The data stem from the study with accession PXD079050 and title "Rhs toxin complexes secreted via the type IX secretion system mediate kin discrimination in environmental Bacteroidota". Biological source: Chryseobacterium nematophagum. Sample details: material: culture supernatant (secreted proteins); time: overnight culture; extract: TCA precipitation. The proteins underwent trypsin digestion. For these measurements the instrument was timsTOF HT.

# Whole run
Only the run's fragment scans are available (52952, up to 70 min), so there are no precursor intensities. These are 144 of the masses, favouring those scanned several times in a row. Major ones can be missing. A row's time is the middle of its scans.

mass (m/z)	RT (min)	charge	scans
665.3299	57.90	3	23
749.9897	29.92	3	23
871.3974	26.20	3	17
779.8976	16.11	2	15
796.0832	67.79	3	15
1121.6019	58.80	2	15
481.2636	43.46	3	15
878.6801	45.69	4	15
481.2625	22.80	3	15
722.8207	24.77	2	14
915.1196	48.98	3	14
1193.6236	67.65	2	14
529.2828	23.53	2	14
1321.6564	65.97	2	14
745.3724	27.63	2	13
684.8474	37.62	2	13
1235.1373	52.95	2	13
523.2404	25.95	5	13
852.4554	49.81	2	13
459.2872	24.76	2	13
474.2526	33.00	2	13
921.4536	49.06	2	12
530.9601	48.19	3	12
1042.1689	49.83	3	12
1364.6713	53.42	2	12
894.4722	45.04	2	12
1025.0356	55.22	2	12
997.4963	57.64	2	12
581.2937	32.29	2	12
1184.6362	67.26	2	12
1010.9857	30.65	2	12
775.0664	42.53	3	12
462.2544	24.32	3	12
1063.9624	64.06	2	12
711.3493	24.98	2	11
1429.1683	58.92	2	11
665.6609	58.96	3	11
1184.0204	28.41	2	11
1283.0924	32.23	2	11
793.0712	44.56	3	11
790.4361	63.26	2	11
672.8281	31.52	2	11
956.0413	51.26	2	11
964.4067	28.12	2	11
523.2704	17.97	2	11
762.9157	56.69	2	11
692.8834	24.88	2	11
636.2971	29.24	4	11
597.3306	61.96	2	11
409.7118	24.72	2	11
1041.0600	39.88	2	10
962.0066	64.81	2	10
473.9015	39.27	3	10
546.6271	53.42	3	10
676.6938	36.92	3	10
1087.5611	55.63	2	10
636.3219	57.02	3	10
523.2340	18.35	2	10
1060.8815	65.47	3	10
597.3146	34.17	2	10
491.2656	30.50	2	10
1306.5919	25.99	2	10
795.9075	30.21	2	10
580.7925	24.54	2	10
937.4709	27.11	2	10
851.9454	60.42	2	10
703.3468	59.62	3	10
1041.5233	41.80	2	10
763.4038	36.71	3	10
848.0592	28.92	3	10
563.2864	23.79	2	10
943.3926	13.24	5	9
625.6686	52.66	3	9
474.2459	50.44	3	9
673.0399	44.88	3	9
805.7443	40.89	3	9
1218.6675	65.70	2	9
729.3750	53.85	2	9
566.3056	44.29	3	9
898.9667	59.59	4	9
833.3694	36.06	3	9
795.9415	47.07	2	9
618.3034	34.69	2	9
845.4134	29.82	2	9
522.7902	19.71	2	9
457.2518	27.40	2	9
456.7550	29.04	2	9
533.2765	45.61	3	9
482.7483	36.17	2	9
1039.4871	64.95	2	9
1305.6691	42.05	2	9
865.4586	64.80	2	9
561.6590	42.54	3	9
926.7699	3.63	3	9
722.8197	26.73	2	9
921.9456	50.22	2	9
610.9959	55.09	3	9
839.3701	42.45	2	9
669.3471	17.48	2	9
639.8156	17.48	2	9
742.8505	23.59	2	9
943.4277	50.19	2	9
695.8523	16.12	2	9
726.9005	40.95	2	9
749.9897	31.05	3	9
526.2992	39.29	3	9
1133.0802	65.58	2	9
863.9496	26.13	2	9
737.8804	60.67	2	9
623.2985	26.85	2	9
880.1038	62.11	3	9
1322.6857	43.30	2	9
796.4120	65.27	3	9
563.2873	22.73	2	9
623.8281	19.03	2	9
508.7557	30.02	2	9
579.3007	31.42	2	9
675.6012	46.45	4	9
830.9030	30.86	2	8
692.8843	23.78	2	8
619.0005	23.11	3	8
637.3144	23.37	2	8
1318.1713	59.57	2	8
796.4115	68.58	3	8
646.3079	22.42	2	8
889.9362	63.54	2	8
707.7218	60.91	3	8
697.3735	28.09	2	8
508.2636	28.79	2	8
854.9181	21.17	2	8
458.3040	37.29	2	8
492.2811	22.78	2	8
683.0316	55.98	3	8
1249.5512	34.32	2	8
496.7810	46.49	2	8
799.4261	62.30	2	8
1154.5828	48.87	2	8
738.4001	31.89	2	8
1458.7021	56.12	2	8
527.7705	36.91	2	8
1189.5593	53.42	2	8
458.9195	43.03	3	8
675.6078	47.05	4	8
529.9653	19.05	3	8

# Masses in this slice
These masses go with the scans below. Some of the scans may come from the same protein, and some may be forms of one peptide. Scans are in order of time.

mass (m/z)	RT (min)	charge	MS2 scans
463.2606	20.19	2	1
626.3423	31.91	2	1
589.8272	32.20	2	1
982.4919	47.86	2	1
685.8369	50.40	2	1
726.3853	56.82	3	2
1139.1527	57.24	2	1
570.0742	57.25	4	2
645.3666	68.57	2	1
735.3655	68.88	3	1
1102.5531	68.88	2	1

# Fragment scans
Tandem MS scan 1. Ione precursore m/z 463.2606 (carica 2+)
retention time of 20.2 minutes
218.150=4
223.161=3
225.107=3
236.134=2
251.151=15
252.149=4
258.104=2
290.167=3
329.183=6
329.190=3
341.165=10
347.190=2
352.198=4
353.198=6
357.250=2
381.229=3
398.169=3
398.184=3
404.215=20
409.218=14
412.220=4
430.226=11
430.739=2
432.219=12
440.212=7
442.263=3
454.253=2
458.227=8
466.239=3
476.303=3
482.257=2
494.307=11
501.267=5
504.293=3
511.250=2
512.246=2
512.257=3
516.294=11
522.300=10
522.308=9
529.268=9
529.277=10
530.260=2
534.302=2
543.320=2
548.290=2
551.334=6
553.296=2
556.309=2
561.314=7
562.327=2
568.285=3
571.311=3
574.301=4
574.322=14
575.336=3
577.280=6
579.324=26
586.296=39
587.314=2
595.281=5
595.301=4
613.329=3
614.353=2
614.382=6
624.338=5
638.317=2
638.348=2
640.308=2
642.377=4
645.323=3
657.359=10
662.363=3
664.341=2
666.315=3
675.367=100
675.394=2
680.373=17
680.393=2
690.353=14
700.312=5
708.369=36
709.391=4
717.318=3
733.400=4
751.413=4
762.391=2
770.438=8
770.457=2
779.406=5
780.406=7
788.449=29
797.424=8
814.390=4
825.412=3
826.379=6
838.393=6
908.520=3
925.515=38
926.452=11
Fragment ions: 218.150: y2+ +AK | 347.190: y3+ +E | 404.215: y4+ +G | 574.322: y6+ +GI | 675.367: y7+ +T | 788.449: y8+ +L | 251.151: b2+ +HL | 352.198: b3+ +T | 409.218: b4+ +G | 522.300: b5+ +I | 579.324: b6+ +G | 290.167: b6++ | 708.369: b7+ +E | 779.406: b8+ +A | 329.183: y3-H2O+ | 556.309: y6-H2O+ | 657.359: y7-H2O+ | 770.438: y8-H2O+ | 504.293: b5-H2O+ | 561.314: b6-H2O+ | 690.353: b7-H2O+ | 494.307: a5+ | 551.334: a6+ | 680.373: a7+ | 751.413: a8+ | 454.253: parent-H2O++ | 925.515: parent+
Rank 1: HLTGIGEAK 99%
Protein: Chaperone protein HtpG (htpG, A0A3M7L7I2)

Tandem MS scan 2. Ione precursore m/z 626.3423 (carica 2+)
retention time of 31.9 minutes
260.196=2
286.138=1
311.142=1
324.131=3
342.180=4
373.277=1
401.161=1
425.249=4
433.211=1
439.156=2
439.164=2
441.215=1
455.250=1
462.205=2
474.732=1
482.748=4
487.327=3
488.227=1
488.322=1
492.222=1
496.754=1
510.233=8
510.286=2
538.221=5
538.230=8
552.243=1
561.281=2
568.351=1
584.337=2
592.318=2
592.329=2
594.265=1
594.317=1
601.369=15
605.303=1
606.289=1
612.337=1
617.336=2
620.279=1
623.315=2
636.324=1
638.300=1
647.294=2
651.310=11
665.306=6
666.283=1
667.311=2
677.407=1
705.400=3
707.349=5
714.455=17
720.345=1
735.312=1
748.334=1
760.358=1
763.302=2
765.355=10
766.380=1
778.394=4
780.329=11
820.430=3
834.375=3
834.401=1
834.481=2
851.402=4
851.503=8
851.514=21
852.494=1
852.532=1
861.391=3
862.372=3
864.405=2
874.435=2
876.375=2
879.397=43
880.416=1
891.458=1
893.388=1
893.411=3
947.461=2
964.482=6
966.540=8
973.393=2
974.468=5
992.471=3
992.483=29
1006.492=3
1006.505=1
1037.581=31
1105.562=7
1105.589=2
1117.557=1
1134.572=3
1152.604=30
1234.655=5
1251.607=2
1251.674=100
Fragment ions: 260.196: y2+ +IK | 373.277: y3+ +L | 487.327: y4+ +N | 601.369: y5+ +N | 714.455: y6+ +I | 851.514: y7+ +H | 966.540: y8+ +D | 1037.581: y9+ +A | 1152.604: y10+ +D | 286.138: b3+ +VDA | 401.161: b4+ +D | 538.230: b5+ +H | 651.310: b6+ +I | 765.355: b7+ +N | 879.397: b8+ +N | 992.483: b9+ +L | 1105.562: b10+ +I | 584.337: y5-NH3+ | 834.481: y7-NH3+ | 510.286: y9-H2O++ | 748.334: b7-NH3+ | 861.391: b8-H2O+ | 862.372: b8-NH3+ | 974.468: b9-H2O+ | 488.227: b9-NH3++ | 510.233: a5+ | 623.315: a6+ | 851.402: a8+ | 964.482: a9+ | 617.336: parent-H2O++ | 1251.674: parent+ | 324.131: internal ADH | 342.180: internal INN | 439.156: internal DADH
Rank 1: VDADHINNLIK 99%
Protein: Chaperone protein HtpG (htpG, A0A3M7L7I2)

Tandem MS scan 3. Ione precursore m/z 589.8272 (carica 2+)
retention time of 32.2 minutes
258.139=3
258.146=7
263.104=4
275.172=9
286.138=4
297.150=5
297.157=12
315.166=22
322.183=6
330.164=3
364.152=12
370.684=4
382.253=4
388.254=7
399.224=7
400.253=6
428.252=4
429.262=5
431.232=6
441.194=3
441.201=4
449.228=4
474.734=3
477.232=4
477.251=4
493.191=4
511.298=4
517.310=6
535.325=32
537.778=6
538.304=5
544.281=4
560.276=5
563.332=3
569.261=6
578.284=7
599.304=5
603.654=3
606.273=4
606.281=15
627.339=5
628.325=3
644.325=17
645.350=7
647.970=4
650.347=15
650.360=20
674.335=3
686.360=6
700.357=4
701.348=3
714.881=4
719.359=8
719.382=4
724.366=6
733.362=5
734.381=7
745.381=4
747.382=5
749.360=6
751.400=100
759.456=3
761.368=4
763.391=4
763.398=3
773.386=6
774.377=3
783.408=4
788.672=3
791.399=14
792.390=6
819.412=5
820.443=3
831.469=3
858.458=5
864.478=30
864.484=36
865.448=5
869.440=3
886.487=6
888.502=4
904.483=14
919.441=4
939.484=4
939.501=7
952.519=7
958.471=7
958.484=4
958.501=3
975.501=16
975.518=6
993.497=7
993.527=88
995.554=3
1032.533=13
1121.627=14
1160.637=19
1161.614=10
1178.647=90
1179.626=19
Fragment ions: 275.172: y2+ +QK | 388.254: y3+ +I | 535.325: y4+ +F | 650.347: y5+ +D | 751.400: y6+ +T | 864.484: y7+ +L | 993.527: y8+ +E | 1121.627: y9+ +K | 315.166: b3+ +GKE | 428.252: b4+ +L | 644.325: b6+ +TD | 791.399: b7+ +F | 904.483: b8+ +I | 1032.533: b9+ +Q | 258.146: y2-NH3+ | 734.381: y6-NH3+ | 975.518: y8-H2O+ | 297.157: b3-H2O+ | 773.386: b7-H2O+ | 774.377: b7-NH3+ | 763.398: a7+ | 1178.647: parent+ | 263.104: internal DF | 330.164: internal LTD | 364.152: internal TDF | 477.232: internal LTDF
Rank 1: GKELTDFIQK 99%
Protein: Chaperone protein HtpG (htpG, A0A3M7L7I2)

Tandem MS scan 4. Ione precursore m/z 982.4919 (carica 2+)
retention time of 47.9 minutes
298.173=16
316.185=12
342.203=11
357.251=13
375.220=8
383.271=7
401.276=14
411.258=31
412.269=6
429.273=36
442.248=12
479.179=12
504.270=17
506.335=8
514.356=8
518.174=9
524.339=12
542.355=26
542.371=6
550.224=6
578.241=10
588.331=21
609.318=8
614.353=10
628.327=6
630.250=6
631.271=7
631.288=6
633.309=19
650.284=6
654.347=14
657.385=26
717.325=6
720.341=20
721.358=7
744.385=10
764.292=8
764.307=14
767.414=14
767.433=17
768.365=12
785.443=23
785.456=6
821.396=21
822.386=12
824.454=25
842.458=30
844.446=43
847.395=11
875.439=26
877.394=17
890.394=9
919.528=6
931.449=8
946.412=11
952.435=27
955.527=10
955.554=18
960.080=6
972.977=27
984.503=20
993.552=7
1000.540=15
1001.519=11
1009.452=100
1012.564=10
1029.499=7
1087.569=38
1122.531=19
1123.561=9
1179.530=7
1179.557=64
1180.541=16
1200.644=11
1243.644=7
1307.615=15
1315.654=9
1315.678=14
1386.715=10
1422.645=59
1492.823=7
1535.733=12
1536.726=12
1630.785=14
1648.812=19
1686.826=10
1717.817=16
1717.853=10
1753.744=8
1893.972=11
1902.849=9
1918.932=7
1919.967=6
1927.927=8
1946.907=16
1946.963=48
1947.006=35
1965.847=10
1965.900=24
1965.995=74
Fragment ions: 375.220: y3+ +VEK | 504.270: y4+ +E | 633.309: y5+ +E | 720.341: y6+ +S | 821.396: y7+ +T | 952.435: y8+ +M | 1009.452: y9+ +G | 1122.531: y10+ +I | 1179.557: y11+ +G | 1307.615: y12+ +Q | 1422.645: y13+ +D | 1535.733: y14+ +I | 768.365: y14++ | 1648.812: y15+ +I | 875.439: y16++ +T | 316.185: b3+ +TLT | 429.273: b4+ +I | 542.355: b5+ +I | 657.385: b6+ +D | 785.443: b7+ +Q | 842.458: b8+ +G | 955.554: b9+ +I | 1012.564: b10+ +G | 1630.785: y15-H2O+ | 298.173: b3-H2O+ | 411.258: b4-H2O+ | 524.339: b5-H2O+ | 767.433: b7-H2O+ | 824.454: b8-H2O+ | 401.276: a4+ | 342.203: internal IID | 1536.726: y14+ isotope
Rank 1: TLTIIDQGIGMTSEEVEK 90%
Protein: Chaperone protein HtpG (htpG, A0A3M7L7I2)

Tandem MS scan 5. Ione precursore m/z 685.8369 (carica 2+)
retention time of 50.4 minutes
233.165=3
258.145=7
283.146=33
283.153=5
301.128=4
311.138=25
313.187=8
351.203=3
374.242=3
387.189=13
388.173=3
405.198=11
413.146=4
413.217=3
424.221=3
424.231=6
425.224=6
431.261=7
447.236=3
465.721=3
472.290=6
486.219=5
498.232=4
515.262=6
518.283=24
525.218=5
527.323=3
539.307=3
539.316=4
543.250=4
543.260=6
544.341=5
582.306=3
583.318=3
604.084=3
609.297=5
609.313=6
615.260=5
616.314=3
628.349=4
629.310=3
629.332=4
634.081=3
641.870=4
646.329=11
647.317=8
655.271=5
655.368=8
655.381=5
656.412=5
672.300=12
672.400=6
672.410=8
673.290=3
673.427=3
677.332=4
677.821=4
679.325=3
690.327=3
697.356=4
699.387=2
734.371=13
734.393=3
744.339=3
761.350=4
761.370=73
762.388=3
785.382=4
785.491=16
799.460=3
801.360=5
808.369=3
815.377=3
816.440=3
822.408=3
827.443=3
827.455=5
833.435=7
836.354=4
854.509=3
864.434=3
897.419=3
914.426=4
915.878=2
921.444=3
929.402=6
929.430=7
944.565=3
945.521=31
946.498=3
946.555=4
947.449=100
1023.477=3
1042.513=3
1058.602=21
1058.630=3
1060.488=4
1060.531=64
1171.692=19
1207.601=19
Fragment ions: 405.198: y3+ +EEK | 518.283: y4+ +L | 761.370: y6+ +NE | 947.449: y7+ +W | 1060.531: y8+ +L | 1207.601: y9+ +F | 311.138: b2+ +YF | 424.221: b3+ +L | 258.145: y2-H2O+ | 387.189: y3-H2O+ | 388.173: y3-NH3+ | 629.310: y5-H2O+ | 744.339: y6-NH3+ | 929.430: y7-H2O+ | 1042.513: y8-H2O+ | 836.354: b6-NH3+ | 283.146: a2+ | 301.128: internal WN | 447.236: internal FLW | 486.219: internal NELE | 543.260: internal LWNE
Rank 1: YFLWNELEEK 99%
Protein: Chaperone protein HtpG (htpG, A0A3M7L7I2)

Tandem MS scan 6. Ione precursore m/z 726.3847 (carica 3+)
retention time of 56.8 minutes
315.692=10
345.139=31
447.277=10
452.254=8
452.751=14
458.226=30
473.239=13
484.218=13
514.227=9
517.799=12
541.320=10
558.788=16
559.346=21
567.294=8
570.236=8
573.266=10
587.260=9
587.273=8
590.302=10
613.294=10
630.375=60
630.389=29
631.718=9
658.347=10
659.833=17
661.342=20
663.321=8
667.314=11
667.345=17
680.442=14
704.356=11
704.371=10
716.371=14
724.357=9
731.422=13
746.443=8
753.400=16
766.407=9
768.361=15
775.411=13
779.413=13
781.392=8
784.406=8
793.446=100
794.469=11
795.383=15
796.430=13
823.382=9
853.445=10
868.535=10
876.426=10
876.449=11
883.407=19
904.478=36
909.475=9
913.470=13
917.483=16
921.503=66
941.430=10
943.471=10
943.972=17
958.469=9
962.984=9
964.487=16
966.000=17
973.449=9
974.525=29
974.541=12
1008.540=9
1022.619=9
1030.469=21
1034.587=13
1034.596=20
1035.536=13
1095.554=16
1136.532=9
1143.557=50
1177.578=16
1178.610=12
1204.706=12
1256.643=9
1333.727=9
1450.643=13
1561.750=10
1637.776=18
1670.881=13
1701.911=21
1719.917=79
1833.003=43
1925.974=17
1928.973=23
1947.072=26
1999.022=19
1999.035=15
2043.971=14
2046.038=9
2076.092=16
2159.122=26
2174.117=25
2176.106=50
Fragment ions: 559.346: y5+ | 630.375: y6+ +A | 315.692: y6++ | 793.446: y7+ +Y | 921.503: y8+ +Q | 1034.587: y9+ +I | 517.799: y9++ | 1204.706: y11+ +GL | 1333.727: y12+ +E | 731.422: y13++ +K | 1719.917: y15+ +EE | 1833.003: y16+ +L | 1947.072: y17+ +N | 2076.092: y18+ +E | 345.139: b3+ +TEN | 458.226: b4+ +L | 587.273: b5+ +E | 973.449: b8+ +EKE | 1030.469: b9+ +G | 1143.557: b10+ +L | 1256.643: b11+ +I | 904.478: y8-NH3+ | 452.254: y8-H2O++ | 1701.911: y15-H2O+ | 570.236: b5-NH3+
Rank 1: TENLEEKEGLIQYALDLAK 99%
Protein: Chaperone protein HtpG (htpG, A0A3M7L7I2)

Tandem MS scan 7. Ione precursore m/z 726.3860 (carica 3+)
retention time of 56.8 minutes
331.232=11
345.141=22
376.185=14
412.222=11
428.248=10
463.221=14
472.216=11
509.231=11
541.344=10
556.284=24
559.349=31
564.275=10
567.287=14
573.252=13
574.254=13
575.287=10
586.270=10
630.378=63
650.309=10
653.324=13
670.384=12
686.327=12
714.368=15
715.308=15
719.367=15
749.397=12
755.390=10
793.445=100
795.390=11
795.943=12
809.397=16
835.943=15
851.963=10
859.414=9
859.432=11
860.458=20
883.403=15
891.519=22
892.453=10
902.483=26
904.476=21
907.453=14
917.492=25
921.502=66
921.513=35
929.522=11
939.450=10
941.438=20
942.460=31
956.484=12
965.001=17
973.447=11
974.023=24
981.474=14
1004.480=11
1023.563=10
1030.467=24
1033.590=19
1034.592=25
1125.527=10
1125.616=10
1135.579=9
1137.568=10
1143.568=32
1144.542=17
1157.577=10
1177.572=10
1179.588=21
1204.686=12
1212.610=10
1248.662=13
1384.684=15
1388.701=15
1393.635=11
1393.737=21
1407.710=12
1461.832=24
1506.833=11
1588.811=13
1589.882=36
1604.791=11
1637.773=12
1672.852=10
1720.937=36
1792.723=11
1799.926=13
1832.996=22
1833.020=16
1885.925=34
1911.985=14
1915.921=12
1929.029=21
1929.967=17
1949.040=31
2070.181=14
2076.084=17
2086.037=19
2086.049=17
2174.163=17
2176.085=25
Same precursor as scan 6 and at about the same time. The peaks in common include that scan's y5+, y6+, y7+, y8+, y9+, y11+, y16+ and y18+.
Fragment ions: 331.232: y3+ +LAK | 559.349: y5+ +LD | 630.378: y6+ +A | 793.445: y7+ +Y | 921.502: y8+ +Q | 1034.592: y9+ +I | 1204.686: y11+ +GL | 1461.832: y13+ +KE | 795.943: y14++ +E | 860.458: y15++ +E | 1832.996: y16+ +L | 974.023: y17++ +N | 2076.084: y18+ +E | 345.141: b3+ +TEN | 973.447: b8+ | 1030.467: b9+ +G | 1143.568: b10+ +L | 1384.684: b12+ +IQ | 428.248: y4-H2O+ | 541.344: y5-H2O+ | 904.476: y8-NH3+ | 851.963: y15-NH3++ | 1929.029: y17-H2O+ | 1125.527: b10-H2O+ | 463.221: internal YALD
Rank 1: TENLEEKEGLIQYALDLAK 99%
Protein: Chaperone protein HtpG (htpG, A0A3M7L7I2)

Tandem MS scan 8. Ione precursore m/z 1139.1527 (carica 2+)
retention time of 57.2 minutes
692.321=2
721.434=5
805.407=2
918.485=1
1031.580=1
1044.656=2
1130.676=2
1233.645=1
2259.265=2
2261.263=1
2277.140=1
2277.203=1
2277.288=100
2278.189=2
Fragment ions: 721.434: y6+ | 1044.656: y9+ +PII | 692.321: b6+ | 805.407: b7+ +L | 918.485: b8+ +L | 1031.580: b9+ +L | 1233.645: b11+ +DS | 2277.288: parent+
Rank 1: DKGYEVLLLDSPIIPHVIQK 90%
Protein: Chaperone protein HtpG (htpG, A0A3M7L7I2)

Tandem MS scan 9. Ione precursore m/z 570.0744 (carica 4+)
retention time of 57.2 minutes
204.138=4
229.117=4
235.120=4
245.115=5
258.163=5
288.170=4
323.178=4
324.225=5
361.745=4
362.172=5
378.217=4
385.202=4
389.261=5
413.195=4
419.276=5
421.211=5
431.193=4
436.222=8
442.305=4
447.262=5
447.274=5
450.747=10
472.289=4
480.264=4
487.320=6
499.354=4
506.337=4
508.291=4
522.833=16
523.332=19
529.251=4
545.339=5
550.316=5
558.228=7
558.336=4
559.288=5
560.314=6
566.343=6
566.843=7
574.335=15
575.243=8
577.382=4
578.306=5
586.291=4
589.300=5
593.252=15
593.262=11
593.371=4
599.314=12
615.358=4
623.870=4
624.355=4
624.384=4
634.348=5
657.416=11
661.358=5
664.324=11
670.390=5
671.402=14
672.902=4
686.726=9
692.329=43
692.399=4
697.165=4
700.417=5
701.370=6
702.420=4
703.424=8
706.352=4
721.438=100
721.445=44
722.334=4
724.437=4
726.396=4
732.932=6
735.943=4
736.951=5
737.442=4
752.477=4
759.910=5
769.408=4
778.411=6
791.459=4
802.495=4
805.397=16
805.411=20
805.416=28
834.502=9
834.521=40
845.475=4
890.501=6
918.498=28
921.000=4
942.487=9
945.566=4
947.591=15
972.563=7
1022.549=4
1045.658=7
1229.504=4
The same neutral mass as scan 8, in a different charge state and at about the same time. Shared peaks include scan 8's b6+, b7+, b8+ and y6+.
Fragment ions: 487.320: y4+ | 624.384: y5+ +H | 721.438: y6+ +P | 834.521: y7+ +I | 947.591: y8+ +I | 522.833: y9++ +P | 566.343: y10++ +S | 623.870: y11++ +D | 736.951: y13++ +LL | 593.252: b5+ | 692.329: b6+ +V | 805.411: b7+ +L | 918.498: b8+ +L | 615.358: y11-NH3++ | 671.402: y12-H2O++ | 834.502: y15-NH3++ | 575.243: b5-H2O+ | 450.747: b8-H2O++ | 890.501: a8+ | 229.117: internal EV | 235.120: internal PH | 447.274: internal IPHV | 523.332: y9++ isotope | 566.843: y10++ isotope
Rank 1: DKGYEVLLLDSPIIPHVIQK 99%
Protein: Chaperone protein HtpG (htpG, A0A3M7L7I2)

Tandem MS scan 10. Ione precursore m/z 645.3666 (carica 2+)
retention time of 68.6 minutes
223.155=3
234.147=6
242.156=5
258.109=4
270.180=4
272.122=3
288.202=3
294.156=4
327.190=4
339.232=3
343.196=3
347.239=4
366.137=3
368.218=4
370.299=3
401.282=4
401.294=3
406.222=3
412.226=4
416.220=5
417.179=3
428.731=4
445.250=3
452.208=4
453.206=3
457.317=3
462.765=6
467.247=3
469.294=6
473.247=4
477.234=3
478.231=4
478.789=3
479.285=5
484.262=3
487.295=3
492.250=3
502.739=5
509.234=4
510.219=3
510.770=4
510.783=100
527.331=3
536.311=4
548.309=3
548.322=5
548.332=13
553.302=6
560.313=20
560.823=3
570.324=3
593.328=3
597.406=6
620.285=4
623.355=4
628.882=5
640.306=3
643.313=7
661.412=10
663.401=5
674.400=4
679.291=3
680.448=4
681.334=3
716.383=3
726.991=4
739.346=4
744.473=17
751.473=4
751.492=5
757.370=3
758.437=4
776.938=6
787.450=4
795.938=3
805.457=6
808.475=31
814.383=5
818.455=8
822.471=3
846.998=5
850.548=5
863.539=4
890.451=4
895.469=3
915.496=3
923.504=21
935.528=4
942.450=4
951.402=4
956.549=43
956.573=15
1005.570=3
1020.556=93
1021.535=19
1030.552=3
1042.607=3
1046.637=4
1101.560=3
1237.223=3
Fragment ions: 288.202: y2+ +LR | 401.282: y3+ +L | 548.322: y4+ +M(+15.99) | 661.412: y5+ +L | 808.475: y6+ +F | 923.504: y7+ +D | 1020.556: y8+ +P | 510.783: y8++ | 560.313: y9++ +V | 270.180: b3+ +GIV | 597.406: y5-CH4SO+ | 744.473: y6-CH4SO+ | 956.549: y8-CH4SO+ | 487.295: internal LM(+15.99)LL
Rank 1: GIVPDFLM(+15.99)LLR 99%
Protein: Chaperone protein HtpG (htpG, A0A3M7L7I2)

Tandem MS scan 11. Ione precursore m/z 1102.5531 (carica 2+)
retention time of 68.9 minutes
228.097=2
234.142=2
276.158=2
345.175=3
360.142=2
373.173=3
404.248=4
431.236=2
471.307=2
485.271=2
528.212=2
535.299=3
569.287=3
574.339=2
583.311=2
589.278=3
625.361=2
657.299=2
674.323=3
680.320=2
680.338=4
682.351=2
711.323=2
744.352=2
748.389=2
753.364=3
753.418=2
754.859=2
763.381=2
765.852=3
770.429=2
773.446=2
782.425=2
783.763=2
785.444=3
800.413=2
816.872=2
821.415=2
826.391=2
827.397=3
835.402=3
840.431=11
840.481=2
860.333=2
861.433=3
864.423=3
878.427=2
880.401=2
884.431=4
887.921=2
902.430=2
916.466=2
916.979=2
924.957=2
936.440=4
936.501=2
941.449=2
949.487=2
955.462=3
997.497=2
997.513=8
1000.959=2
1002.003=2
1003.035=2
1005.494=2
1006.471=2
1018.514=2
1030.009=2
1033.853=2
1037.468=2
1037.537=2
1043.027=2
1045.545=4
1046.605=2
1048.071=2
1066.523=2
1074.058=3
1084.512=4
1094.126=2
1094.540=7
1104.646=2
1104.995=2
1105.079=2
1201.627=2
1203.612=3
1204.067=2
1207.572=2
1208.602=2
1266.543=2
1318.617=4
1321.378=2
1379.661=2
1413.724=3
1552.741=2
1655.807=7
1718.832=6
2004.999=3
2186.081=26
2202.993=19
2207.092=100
Fragment ions: 234.142: y2+ +SK | 404.248: y4+ +VA | 535.299: y5+ +M | 682.351: y6+ +F | 840.431: y8+ +SA | 1207.572: y11+ +GFY | 1718.832: y16+ | 916.466: y17++ +I | 373.173: b4+ | 680.338: b7+ +IGH | 827.397: b8+ +F | 884.431: b9+ +G | 997.513: b10+ +L | 835.402: b16++ | 826.391: b16-H2O++ | 941.449: b18-H2O++ | 345.175: a4+
Rank 1: DSGIIGHFGLGFYSAFMVASK 90%
Protein: Chaperone protein HtpG (htpG, A0A3M7L7I2)

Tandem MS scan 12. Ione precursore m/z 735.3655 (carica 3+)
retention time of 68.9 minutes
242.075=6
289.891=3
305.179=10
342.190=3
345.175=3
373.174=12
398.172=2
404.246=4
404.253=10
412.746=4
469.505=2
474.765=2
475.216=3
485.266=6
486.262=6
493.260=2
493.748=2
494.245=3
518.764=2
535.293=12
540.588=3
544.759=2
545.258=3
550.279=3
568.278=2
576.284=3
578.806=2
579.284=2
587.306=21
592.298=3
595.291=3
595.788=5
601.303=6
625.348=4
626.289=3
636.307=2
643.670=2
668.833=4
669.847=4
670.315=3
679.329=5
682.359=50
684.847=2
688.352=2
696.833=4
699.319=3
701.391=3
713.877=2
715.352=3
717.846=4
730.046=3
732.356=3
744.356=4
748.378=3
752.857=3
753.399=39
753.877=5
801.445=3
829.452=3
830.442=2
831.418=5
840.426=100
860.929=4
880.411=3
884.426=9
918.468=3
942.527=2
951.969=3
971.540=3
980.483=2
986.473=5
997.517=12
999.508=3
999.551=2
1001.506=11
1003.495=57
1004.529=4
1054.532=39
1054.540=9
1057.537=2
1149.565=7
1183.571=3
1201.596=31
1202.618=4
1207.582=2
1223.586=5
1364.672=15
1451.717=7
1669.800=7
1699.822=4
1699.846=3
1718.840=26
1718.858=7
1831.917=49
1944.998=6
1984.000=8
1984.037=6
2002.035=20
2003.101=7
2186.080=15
Same neutral mass as scan 11, at another charge and at about the same time. Recurring here: scan 11's b9+, b10+, y4+, y5+, y6+, y8+, y11+ and y16+.
Fragment ions: 305.179: y3+ +ASK | 404.253: y4+ +V | 535.293: y5+ +M | 682.359: y6+ +F | 753.399: y7+ +A | 840.426: y8+ +S | 1003.495: y9+ +Y | 1207.582: y11+ +GF | 831.418: y15++ | 1718.840: y16+ +G | 1831.917: y17+ +I | 1944.998: y18+ +I | 2002.035: y19+ +G | 1001.506: y19++ | 373.174: b4+ | 486.262: b5+ +I | 884.426: b9+ | 997.517: b10+ +L | 1054.532: b11+ +G | 1201.596: b12+ +F | 601.303: b12++ | 1364.672: b13+ +Y | 1451.717: b14+ +S | 1669.800: b16+ +AF | 986.473: y9-NH3+ | 595.291: y11-H2O++ | 595.788: y11-NH3++ | 753.877: y14-H2O++ | 1984.000: y19-H2O+ | 242.075: b3-H2O+ | 518.764: b11-H2O++ | 1183.571: b12-H2O+ | 592.298: b12-H2O++ | 752.857: b15-H2O++ | 345.175: a4+ | 398.172: internal FYS
Rank 1: DSGIIGHFGLGFYSAFMVASK 99%
Protein: Chaperone protein HtpG (htpG, A0A3M7L7I2)

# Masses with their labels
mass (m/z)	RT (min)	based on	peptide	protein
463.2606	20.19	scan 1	HLTGIGEAK	htpG
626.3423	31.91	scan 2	VDADHINNLIK	htpG
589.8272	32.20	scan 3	GKELTDFIQK	htpG
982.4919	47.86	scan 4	TLTIIDQGIGMTSEEVEK	htpG
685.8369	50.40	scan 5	YFLWNELEEK	htpG
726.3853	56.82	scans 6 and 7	TENLEEKEGLIQYALDLAK	htpG
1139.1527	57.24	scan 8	DKGYEVLLLDSPIIPHVIQK	htpG
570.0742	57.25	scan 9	DKGYEVLLLDSPIIPHVIQK	htpG
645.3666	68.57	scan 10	GIVPDFLM(+15.99)LLR	htpG
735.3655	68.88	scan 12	DSGIIGHFGLGFYSAFMVASK	htpG
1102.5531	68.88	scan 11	DSGIIGHFGLGFYSAFMVASK	htpG

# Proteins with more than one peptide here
- Scans 1, 2, 3, 4, 5, 6, 7, 8, 9, 10, 11 and 12: 9 peptides of Chaperone protein HtpG (htpG, A0A3M7L7I2). These scans cover residues 45-53, 71-88, 111-131, 315-325, 412-421, 453-472, 485-495, 588-606 and 614-623 of its 630 residues.